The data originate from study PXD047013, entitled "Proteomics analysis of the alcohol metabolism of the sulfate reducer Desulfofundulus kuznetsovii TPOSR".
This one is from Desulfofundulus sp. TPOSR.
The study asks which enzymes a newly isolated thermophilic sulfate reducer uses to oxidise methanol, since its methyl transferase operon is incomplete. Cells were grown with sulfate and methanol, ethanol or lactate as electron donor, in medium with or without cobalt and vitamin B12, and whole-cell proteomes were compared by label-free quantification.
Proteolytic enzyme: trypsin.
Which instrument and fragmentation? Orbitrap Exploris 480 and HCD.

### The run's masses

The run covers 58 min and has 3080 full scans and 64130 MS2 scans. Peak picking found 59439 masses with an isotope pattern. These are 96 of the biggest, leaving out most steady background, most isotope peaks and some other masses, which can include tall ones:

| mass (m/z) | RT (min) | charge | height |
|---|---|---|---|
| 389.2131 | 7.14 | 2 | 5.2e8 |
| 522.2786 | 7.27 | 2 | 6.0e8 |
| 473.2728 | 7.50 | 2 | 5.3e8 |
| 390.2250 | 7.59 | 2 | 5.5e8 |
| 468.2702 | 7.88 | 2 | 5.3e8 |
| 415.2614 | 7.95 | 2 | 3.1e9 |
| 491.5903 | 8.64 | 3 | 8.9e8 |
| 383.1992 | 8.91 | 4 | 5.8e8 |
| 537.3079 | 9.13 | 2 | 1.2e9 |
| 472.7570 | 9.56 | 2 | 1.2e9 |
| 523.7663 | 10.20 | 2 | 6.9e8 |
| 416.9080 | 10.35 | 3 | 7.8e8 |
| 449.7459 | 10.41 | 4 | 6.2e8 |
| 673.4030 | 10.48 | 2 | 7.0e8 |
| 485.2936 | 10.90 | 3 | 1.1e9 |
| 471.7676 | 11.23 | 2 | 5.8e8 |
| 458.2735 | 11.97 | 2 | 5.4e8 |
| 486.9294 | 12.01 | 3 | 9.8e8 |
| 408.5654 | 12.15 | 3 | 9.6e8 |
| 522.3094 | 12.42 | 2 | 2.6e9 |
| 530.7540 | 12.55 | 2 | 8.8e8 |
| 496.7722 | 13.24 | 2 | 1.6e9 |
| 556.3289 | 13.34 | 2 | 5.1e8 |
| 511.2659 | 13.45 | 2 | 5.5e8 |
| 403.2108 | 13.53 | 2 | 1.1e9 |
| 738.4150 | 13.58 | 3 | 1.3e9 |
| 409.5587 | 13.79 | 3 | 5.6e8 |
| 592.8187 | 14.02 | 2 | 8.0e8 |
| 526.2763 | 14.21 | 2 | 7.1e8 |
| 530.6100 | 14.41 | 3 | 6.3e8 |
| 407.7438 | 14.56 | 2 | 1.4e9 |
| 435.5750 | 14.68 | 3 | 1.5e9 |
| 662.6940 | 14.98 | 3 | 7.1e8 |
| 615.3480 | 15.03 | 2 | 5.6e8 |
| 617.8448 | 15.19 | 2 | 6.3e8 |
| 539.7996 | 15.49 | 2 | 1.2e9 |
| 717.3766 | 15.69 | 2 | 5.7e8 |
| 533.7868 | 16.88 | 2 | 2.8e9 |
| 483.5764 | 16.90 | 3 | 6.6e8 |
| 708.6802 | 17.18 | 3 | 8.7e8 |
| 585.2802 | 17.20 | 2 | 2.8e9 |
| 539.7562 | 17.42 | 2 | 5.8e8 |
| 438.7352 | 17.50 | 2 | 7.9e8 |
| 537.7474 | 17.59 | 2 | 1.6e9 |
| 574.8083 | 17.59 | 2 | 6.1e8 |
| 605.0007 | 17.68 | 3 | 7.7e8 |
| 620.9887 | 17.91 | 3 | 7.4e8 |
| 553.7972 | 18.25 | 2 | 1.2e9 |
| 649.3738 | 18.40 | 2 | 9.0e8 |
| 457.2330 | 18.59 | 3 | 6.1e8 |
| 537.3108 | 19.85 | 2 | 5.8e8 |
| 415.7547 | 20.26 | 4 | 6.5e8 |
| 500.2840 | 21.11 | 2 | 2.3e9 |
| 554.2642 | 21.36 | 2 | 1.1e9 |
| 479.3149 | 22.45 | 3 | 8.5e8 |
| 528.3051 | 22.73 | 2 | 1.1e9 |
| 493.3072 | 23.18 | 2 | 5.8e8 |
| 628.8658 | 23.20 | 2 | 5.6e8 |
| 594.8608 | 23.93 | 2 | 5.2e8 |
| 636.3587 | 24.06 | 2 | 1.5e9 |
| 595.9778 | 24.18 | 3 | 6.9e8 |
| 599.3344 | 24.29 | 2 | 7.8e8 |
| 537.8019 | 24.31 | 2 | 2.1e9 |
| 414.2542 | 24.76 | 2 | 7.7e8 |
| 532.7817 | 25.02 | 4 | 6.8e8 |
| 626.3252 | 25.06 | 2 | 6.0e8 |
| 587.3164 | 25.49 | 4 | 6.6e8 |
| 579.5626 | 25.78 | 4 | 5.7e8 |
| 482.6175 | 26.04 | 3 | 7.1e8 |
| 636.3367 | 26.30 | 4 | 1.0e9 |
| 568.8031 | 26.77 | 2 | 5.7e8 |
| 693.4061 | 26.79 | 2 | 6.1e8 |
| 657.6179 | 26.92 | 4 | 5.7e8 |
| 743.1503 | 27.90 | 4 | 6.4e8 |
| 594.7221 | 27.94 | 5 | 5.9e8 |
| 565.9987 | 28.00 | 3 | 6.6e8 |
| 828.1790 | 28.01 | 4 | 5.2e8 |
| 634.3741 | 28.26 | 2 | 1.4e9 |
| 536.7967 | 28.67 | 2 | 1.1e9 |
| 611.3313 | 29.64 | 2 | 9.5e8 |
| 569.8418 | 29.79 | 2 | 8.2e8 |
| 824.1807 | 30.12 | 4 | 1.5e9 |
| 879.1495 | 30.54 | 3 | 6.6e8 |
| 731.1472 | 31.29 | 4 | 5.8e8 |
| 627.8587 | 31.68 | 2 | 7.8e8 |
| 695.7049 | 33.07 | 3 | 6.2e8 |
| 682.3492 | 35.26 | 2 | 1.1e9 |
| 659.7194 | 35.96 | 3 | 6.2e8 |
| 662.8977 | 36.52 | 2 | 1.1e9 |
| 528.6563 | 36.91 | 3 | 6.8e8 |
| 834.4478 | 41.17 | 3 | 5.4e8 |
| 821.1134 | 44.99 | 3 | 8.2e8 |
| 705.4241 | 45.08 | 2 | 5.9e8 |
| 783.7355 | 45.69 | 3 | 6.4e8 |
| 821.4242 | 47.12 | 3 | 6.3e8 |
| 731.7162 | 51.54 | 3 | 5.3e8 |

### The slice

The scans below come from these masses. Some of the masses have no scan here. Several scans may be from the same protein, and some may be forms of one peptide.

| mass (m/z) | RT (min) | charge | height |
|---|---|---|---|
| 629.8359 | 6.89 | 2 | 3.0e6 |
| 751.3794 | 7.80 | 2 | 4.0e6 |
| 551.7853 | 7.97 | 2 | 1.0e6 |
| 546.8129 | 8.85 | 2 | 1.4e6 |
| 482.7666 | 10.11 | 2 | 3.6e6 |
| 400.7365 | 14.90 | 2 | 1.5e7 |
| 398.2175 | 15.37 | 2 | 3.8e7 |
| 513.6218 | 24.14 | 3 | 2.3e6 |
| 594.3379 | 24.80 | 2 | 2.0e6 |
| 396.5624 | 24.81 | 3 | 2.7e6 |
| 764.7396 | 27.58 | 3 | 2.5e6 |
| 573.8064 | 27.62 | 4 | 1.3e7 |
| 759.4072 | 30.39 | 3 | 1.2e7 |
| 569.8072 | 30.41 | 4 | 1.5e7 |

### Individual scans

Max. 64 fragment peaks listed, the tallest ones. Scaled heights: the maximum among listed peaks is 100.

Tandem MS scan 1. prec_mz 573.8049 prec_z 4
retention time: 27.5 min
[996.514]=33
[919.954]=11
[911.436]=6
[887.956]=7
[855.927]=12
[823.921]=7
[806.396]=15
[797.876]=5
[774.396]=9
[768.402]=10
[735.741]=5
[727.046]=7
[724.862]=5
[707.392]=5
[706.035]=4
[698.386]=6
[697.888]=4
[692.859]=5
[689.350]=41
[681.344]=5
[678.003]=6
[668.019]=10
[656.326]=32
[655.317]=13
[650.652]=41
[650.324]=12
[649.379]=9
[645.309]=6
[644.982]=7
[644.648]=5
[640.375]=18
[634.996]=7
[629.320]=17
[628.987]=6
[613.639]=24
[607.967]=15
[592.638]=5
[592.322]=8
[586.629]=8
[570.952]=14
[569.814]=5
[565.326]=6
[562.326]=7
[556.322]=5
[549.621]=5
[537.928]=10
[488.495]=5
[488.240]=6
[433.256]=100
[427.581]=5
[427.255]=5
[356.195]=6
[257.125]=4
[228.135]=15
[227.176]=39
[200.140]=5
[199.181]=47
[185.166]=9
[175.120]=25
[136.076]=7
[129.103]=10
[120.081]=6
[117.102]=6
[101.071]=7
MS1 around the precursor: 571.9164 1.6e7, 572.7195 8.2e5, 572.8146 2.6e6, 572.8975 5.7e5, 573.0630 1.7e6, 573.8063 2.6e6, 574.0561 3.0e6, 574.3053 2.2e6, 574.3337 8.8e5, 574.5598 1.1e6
Identified fragments:
101.071: imm. Q
136.076: imm. Y
175.120: y1
199.181: a2
227.176: b2
356.195: int VQQ
537.928: y12^3
570.952: y13^3
613.639: y14^3
656.326: y15^3
681.344: y10^2
689.350: y16^3
692.859: y11-CH4SO^2
724.862: y11^2
727.046: y17^3
774.396: y12-CH4SO^2
797.876: y12-NH3^2
806.396: y12^2
855.927: y13^2
887.956: y14-CH4SO^2
911.436: y14-NH3^2
919.954: y14^2
Plausible peptides:
* LLVQQVYSPVRWEESM[Oxidation]RR, probability 0.98
Source protein: Malonyl CoA-acyl carrier protein transacylase (SAMN02745219_01235, A0A1M6EL53, Desulfofundulus thermosubterraneus)

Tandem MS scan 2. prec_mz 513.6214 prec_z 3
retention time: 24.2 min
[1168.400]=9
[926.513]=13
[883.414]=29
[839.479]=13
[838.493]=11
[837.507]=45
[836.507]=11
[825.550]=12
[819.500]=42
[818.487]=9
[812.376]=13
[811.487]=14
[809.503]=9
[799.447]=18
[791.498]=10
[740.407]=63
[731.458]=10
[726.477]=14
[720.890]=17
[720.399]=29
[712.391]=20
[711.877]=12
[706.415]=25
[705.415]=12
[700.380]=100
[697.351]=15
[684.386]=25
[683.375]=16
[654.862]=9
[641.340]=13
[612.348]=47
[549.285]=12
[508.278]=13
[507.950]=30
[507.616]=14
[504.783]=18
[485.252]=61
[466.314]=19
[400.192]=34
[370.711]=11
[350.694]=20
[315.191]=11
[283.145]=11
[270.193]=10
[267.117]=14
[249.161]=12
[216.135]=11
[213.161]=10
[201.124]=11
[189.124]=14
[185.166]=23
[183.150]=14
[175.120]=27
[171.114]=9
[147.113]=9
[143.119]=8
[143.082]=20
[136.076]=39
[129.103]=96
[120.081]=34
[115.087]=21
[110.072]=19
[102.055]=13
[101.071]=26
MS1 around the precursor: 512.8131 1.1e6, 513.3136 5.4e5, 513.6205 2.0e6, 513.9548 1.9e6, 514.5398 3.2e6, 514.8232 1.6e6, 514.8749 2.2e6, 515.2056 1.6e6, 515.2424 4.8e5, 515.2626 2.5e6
Identified fragments:
101.071: imm. Q
102.055: imm. E
120.081: imm. F
136.076: imm. Y
175.120: y1
350.694: y5^2
370.711: b6^2
485.252: y3
507.616: precursor-H2O^3
507.950: precursor-NH3^3
612.348: b5
654.862: y10-NH3^2
700.380: y5
711.877: y11-NH3^2
720.399: y11^2
740.407: b6
799.447: y6
811.487: a7
839.479: b7
926.513: b8
Plausible peptides:
* VNRLEQVSKYFR, probability 0.99
Source protein: Protein translocase subunit SecE (secE, A0A1M6LZT0, Desulfofundulus thermosubterraneus)

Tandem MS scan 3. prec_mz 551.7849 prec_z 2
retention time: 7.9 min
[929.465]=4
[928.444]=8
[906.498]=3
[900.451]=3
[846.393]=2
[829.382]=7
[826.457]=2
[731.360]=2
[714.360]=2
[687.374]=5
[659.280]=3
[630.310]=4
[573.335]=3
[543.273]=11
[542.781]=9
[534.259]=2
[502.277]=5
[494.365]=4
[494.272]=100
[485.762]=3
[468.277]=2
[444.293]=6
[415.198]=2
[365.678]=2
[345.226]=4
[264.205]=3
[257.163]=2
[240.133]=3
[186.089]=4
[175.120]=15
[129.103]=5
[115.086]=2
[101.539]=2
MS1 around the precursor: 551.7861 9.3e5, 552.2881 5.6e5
Identified fragments:
175.120: y1
257.163: y2-NH3
345.226: y3
415.198: b8^2
444.293: y4
485.762: y9-NH3^2
494.272: y9^2
542.781: precursor-H2O^2
543.273: precursor-NH3^2
573.335: y5
659.280: b6
687.374: y6
826.457: y7-NH3
829.382: b8
900.451: a9
928.444: b9
Plausible peptides:
* DGSRNEVAVR, probability 0.99
Source protein: Protein translocase subunit SecE (secE, A0A1M6LZT0, Desulfofundulus thermosubterraneus)

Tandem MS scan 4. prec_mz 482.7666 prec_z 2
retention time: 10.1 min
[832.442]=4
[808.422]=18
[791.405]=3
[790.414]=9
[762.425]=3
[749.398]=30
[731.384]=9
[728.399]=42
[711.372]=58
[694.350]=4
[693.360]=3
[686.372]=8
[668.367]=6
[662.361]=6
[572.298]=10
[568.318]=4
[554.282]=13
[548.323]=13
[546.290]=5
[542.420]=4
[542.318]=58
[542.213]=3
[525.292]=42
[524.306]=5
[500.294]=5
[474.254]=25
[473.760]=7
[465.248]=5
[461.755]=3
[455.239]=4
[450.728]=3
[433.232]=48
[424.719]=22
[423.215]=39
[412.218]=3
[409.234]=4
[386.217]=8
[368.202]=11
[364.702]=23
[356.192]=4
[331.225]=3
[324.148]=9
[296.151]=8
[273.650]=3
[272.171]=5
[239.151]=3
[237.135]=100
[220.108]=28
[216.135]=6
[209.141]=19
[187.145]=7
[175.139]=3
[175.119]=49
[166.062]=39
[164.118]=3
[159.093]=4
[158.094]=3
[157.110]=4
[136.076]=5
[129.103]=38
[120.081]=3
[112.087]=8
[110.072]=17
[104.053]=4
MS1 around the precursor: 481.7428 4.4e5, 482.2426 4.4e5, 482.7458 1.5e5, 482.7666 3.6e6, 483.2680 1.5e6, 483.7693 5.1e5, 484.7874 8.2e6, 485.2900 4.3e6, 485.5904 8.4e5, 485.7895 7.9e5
Identified fragments:
110.072: imm. H
112.087: imm. R-NH3
157.110: y1-H2O
158.094: y1-NH3
159.093: imm. W
175.119: y1
209.141: a2
237.135: b2
296.151: int HW-CO
324.148: int HW
331.225: y2
356.192: y5-NH3^2
364.702: y5^2
423.215: b3
424.719: y6-NH3^2
433.232: y6^2
473.760: precursor-H2O^2
474.254: precursor-NH3^2
524.306: y4-H2O
525.292: y4-NH3
542.318: y4
554.282: int WPNR
711.372: y5-NH3
728.399: y5
790.414: b6
Plausible peptides:
* VHWPNRR, probability 0.65
Source protein: Protein translocase subunit SecE (secE, A0A1M6LZT0, Desulfofundulus thermosubterraneus), if the peptide is right

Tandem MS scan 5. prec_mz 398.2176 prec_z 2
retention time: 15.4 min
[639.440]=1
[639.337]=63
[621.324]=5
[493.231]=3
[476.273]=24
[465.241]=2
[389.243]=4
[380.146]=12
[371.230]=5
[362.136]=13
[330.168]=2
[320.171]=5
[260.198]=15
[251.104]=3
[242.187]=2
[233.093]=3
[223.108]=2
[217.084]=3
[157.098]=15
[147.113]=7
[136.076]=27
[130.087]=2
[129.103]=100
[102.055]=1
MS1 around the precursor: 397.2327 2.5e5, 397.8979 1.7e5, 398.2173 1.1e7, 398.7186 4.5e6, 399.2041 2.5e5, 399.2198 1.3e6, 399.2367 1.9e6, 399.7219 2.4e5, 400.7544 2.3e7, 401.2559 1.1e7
Identified fragments:
102.055: imm. E
129.103: a2
130.087: y1-NH3
136.076: imm. Y
147.113: y1
157.098: b2
217.084: int SE
223.108: int YS-CO
233.093: int YS-H2O
242.187: y2-H2O
251.104: int YS
260.198: y2
320.171: y5^2
330.168: int SEL
362.136: int YSE-H2O
371.230: y3-H2O
380.146: int YSE
389.243: y3
476.273: y4
493.231: int YSEL
621.324: y5-H2O
639.337: y5
Plausible peptides:
* GVYSELK, probability 0.99
Source protein: Protein translocase subunit SecE (secE, A0A1M6LZT0, Desulfofundulus thermosubterraneus)

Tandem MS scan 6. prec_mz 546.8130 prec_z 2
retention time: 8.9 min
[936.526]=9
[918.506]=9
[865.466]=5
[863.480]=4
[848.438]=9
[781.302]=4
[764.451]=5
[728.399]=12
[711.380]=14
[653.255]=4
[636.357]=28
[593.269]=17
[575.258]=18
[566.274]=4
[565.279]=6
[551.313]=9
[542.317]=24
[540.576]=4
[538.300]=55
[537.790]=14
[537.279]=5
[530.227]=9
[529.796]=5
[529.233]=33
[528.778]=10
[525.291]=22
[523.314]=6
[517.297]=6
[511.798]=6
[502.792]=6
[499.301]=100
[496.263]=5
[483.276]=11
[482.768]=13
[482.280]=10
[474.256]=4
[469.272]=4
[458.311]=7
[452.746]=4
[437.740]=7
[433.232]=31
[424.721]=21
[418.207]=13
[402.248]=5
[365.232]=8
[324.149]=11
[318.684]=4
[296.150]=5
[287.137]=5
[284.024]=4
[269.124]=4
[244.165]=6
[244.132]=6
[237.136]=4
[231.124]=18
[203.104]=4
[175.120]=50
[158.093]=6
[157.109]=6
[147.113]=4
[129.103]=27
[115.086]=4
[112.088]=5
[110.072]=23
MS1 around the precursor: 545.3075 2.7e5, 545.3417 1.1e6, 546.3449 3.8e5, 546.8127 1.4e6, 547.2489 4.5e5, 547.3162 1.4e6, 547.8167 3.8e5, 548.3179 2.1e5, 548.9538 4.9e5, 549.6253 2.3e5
Identified fragments:
110.072: imm. H
112.088: imm. R-NH3
157.109: y1-H2O
158.093: y1-NH3
175.120: y1
365.232: b3
424.721: y6-NH3^2
433.232: y6^2
474.256: y7-NH3^2
482.768: y7^2
523.314: a4
525.291: y4-NH3
538.300: precursor-NH3^2
542.317: y4
551.313: b4
711.380: y5-NH3
728.399: y5
848.438: y6-NH3
865.466: y6
918.506: b7
Plausible peptides:
* KVHWPNRR, probability 0.85
Source protein: Protein translocase subunit SecE (secE, A0A1M6LZT0, Desulfofundulus thermosubterraneus)

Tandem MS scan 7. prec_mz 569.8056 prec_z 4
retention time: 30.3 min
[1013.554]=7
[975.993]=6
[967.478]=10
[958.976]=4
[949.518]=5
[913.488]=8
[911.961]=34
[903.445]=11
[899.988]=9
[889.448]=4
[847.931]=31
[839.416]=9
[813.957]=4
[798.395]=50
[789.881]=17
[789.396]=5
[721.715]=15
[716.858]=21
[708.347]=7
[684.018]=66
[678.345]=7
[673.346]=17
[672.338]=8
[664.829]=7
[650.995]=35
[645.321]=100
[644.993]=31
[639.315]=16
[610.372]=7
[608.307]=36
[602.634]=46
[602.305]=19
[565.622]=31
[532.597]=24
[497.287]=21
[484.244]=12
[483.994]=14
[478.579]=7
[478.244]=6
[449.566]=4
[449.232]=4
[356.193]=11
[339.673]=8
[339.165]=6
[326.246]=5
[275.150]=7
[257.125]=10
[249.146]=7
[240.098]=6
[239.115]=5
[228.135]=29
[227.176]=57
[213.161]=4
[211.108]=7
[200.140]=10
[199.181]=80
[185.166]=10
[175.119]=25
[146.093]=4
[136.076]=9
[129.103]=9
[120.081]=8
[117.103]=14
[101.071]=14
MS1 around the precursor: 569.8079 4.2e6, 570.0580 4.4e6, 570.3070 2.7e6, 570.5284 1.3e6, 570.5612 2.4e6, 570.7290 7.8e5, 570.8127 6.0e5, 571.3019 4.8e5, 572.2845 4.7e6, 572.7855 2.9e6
Relative to scan 1, the neutral mass is about 16.00 Da lighter. The peaks in common include scan 1's b2 and y1. Moved by the same mass, divided by the ion's charge: scan 1's y10^2 to 673.346, y11^2 to 716.858, y12^2 to 798.395, y12^3 to 532.597, y13^2 to 847.931.
Identified fragments:
101.071: imm. Q
136.076: imm. Y
175.119: y1
185.166: int LV-CO
199.181: a2
200.140: int VQ-CO
213.161: int LV
227.176: b2
228.135: int VQ
257.125: int QQ
275.150: y4^2
326.246: b3
339.673: y5^2
356.193: int VQQ
449.232: y10^3
449.566: y10^3+i
478.244: y11^3
478.579: y11^3+i
532.597: y12^3
565.622: y13^3
608.307: y14^3
650.995: y15^3
664.829: y10-NH3^2
673.346: y10^2
678.345: y5
684.018: y16^3
708.347: y11-NH3^2
716.858: y11^2
721.715: y17^3
789.396: y12-H2O^2
789.881: y12-NH3^2
798.395: y12^2
839.416: y13-NH3^2
847.931: y13^2
903.445: y14-NH3^2
911.961: y14^2
967.478: y15-NH3^2
975.993: y15^2
Plausible peptides:
* LLVQQVYSPVRWEESMRR, probability 0.99
Source protein: Malonyl CoA-acyl carrier protein transacylase (SAMN02745219_01235, A0A1M6EL53, Desulfofundulus thermosubterraneus)

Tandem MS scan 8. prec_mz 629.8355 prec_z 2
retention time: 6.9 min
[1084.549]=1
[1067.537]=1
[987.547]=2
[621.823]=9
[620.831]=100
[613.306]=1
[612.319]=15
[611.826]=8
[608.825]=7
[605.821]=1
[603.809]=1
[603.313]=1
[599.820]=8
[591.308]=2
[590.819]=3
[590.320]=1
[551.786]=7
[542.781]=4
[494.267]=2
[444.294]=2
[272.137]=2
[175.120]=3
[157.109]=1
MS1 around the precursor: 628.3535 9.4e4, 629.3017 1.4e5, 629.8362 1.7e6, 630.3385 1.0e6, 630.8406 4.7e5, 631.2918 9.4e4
Relative to scan 3, the neutral mass is about 156.10 Da heavier. Shared peaks include that scan's y1, y4 and y9^2. Moved by the same mass: that scan's b9 to 1084.549 (b10 here).
Identified fragments:
157.109: y1-H2O
175.120: y1
272.137: b2
444.294: y4
494.267: y9^2
542.781: b10^2
551.786: y10^2
620.831: precursor-H2O^2
1084.549: b10
Plausible peptides:
* RDGSRNEVAVR, probability 0.90
Source protein: Protein translocase subunit SecE (secE, A0A1M6LZT0, Desulfofundulus thermosubterraneus)

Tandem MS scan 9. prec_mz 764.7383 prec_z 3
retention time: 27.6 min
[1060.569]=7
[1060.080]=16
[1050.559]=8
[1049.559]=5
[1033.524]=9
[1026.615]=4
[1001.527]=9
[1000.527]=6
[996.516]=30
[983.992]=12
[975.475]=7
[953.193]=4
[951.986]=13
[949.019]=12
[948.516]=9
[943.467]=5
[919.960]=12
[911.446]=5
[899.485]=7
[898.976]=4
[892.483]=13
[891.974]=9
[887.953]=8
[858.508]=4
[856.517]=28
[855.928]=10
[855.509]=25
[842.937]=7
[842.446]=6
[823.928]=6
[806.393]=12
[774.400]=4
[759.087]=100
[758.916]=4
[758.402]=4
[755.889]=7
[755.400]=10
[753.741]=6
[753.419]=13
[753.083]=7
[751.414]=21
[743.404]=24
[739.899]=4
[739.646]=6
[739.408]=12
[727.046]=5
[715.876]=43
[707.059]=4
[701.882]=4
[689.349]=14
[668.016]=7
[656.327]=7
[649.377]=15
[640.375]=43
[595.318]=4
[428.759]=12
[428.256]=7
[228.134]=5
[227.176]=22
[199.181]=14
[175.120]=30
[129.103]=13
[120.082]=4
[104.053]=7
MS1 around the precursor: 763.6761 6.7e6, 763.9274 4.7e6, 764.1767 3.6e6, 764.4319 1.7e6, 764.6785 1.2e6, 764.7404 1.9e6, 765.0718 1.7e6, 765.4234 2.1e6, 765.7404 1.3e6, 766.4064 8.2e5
Same neutral mass as scan 1, at another charge and at about the same time. Recurring here: that scan's b2, y1, y12^2, y13^2, y14^2, y15^3, y16^3 and y17^3.
Identified fragments:
104.053: imm. M
175.120: y1
199.181: a2
227.176: b2
656.327: y15^3
689.349: y16^3
727.046: y17^3
743.404: precursor-CH4SO^3
806.393: y12^2
823.928: y13-CH4SO^2
855.928: y13^2
887.953: y14-CH4SO^2
898.976: b15-H2O^2
899.485: b15-H2O^2+i
911.446: y14-NH3^2
919.960: y14^2
951.986: y15-CH4SO^2
975.475: y15-NH3^2
983.992: y15^2
1001.527: y16-CH4SO^2
1033.524: y16^2
1050.559: b17-H2O^2
Plausible peptides:
* LLVQQVYSPVRWEESM[Oxidation]RR, probability 0.90
Source protein: Malonyl CoA-acyl carrier protein transacylase (SAMN02745219_01235, A0A1M6EL53, Desulfofundulus thermosubterraneus)

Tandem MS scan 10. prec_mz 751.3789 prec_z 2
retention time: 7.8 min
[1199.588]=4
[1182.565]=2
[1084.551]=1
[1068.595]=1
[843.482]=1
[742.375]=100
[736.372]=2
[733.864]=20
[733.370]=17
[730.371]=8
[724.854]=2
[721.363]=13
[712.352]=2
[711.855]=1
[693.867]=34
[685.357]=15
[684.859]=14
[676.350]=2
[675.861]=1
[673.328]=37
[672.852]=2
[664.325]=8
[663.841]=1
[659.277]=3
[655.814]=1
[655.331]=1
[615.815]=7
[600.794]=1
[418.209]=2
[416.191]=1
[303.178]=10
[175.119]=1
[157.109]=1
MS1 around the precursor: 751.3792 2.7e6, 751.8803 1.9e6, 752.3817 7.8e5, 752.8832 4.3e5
Against scan 3, this peptide measures about 399.19 Da heavier. The peaks in common include that scan's b6 and y1. Shifted by that mass, divided by the ion's charge: scan 3's y4 to 843.482 (y8 here), y9^2 to 693.867 (y13^2 here).
Identified fragments:
157.109: y1-H2O
175.119: y1
303.178: y3
416.191: b4
418.209: y4
655.814: b13-NH3^2
659.277: b6
664.325: b13^2
684.859: y13-H2O^2
685.357: y13-NH3^2
693.867: y13^2
742.375: precursor-H2O^2
843.482: y8
1084.551: b10
1182.565: b11-NH3
1199.588: b11
Plausible peptides:
* DGSRNEVAVRDGAR, probability 0.90
Source protein: Protein translocase subunit SecE (secE, A0A1M6LZT0, Desulfofundulus thermosubterraneus)

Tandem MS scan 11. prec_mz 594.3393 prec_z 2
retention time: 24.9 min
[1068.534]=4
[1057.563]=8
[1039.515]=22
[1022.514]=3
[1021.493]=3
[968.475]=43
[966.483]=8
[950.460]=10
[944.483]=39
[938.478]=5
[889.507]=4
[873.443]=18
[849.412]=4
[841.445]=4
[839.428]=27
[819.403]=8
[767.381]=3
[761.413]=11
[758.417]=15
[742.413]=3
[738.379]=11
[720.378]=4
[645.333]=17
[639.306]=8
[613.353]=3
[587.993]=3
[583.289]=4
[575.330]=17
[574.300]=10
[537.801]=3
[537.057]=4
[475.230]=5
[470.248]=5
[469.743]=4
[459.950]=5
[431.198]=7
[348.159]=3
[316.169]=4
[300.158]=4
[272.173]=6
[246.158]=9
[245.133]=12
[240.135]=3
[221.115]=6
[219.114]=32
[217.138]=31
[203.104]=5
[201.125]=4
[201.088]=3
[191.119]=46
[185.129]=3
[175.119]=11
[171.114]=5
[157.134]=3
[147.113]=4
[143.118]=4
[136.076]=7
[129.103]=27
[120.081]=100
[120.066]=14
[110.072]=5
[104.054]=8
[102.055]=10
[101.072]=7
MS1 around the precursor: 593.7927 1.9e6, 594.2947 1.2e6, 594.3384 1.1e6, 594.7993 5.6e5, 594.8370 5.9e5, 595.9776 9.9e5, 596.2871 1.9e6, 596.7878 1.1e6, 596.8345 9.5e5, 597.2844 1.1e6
Identified fragments:
101.072: imm. Q
120.081: imm. F
143.118: a2
171.114: b2
175.119: y1
537.801: y9^2
575.330: y5
613.353: b5
761.413: y6
889.507: y7
1057.563: y9-NH3
Plausible peptides:
* LGQKWPGVFR, probability 0.99
Source protein: Uncharacterized protein (SAMN02745219_02597, A0A1M6JF63, Desulfofundulus thermosubterraneus)
Likely co-fragmented peptide: MLADLAVNDAR, 2+, precursor 594.81. Ions: b2 245.133, y2 246.158, b3 316.169, b4 431.198, y4 475.230, y5 574.300, y6 645.333, y7 758.417, y8 873.443, y9 944.483

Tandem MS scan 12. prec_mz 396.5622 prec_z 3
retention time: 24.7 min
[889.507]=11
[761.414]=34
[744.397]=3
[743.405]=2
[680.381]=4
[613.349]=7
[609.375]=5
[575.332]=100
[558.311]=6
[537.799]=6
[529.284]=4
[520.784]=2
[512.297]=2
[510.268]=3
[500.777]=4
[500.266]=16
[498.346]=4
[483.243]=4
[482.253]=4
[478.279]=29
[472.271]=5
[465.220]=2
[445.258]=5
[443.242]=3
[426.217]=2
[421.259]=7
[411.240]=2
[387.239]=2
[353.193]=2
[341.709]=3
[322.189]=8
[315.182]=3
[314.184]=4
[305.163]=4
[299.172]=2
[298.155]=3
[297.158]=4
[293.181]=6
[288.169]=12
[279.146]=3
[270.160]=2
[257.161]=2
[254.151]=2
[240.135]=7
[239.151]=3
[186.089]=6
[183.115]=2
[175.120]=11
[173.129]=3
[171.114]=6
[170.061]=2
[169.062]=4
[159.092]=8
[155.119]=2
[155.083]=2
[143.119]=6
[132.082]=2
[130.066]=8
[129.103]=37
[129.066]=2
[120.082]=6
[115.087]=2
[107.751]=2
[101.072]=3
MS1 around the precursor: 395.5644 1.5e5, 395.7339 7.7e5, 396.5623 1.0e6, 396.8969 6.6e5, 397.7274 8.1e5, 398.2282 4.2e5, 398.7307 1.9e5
The same neutral mass as scan 11, at another charge and at about the same time. Recurring here: that scan's b2, b5, y1, y5, y6, y7 and y9^2.
Identified fragments:
101.072: imm. Q
120.082: imm. F
143.119: a2
155.083: int PG
159.092: imm. W
171.114: b2
175.120: y1
186.089: int GQ
254.151: int PGV
257.161: int QK
288.169: y5^2
299.172: b3
305.163: y2-NH3
314.184: int GQK
315.182: int KW
322.189: y2
421.259: y3
443.242: int QKW
445.258: y7^2
478.279: y4
500.266: int GQKW
500.777: y8-NH3^2
529.284: y9-NH3^2
537.799: y9^2
558.311: y5-NH3
575.332: y5
613.349: b5
761.414: y6
889.507: y7
Plausible peptides:
* LGQKWPGVFR, probability 0.99
Source protein: Uncharacterized protein (SAMN02745219_02597, A0A1M6JF63, Desulfofundulus thermosubterraneus)

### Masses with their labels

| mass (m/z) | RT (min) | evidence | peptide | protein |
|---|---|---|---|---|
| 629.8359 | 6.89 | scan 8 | RDGSRNEVAVR | secE |
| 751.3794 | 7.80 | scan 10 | DGSRNEVAVRDGAR | secE |
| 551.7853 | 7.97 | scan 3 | DGSRNEVAVR | secE |
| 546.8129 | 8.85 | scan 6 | KVHWPNRR | secE |
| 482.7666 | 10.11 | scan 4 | VHWPNRR (uncertain) | secE, if the peptide is right |
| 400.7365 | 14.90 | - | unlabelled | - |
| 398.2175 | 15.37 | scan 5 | GVYSELK | secE |
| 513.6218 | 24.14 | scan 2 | VNRLEQVSKYFR | secE |
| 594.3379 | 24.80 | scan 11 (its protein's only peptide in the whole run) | LGQKWPGVFR | Uncharacterized protein (A0A1M6JF63) (rests on one peptide) |
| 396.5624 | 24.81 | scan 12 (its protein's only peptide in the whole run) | LGQKWPGVFR | Uncharacterized protein (A0A1M6JF63) (rests on one peptide) |
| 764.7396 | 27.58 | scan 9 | LLVQQVYSPVRWEESM[Oxidation]RR | Malonyl CoA-acyl carrier protein transacylase (A0A1M6EL53) |
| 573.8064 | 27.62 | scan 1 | LLVQQVYSPVRWEESM[Oxidation]RR | Malonyl CoA-acyl carrier protein transacylase (A0A1M6EL53) |
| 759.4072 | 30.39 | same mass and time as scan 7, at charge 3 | LLVQQVYSPVRWEESMRR | Malonyl CoA-acyl carrier protein transacylase (A0A1M6EL53) |
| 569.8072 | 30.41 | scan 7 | LLVQQVYSPVRWEESMRR | Malonyl CoA-acyl carrier protein transacylase (A0A1M6EL53) |

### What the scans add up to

- Scans 2, 3, 5, 6, 8 and 10: 6 peptides of Protein translocase subunit SecE (secE, A0A1M6LZT0, Desulfofundulus thermosubterraneus). These scans cover residues 10-24 and 40-66 of its 102 residues. Scan 4 may belong here too.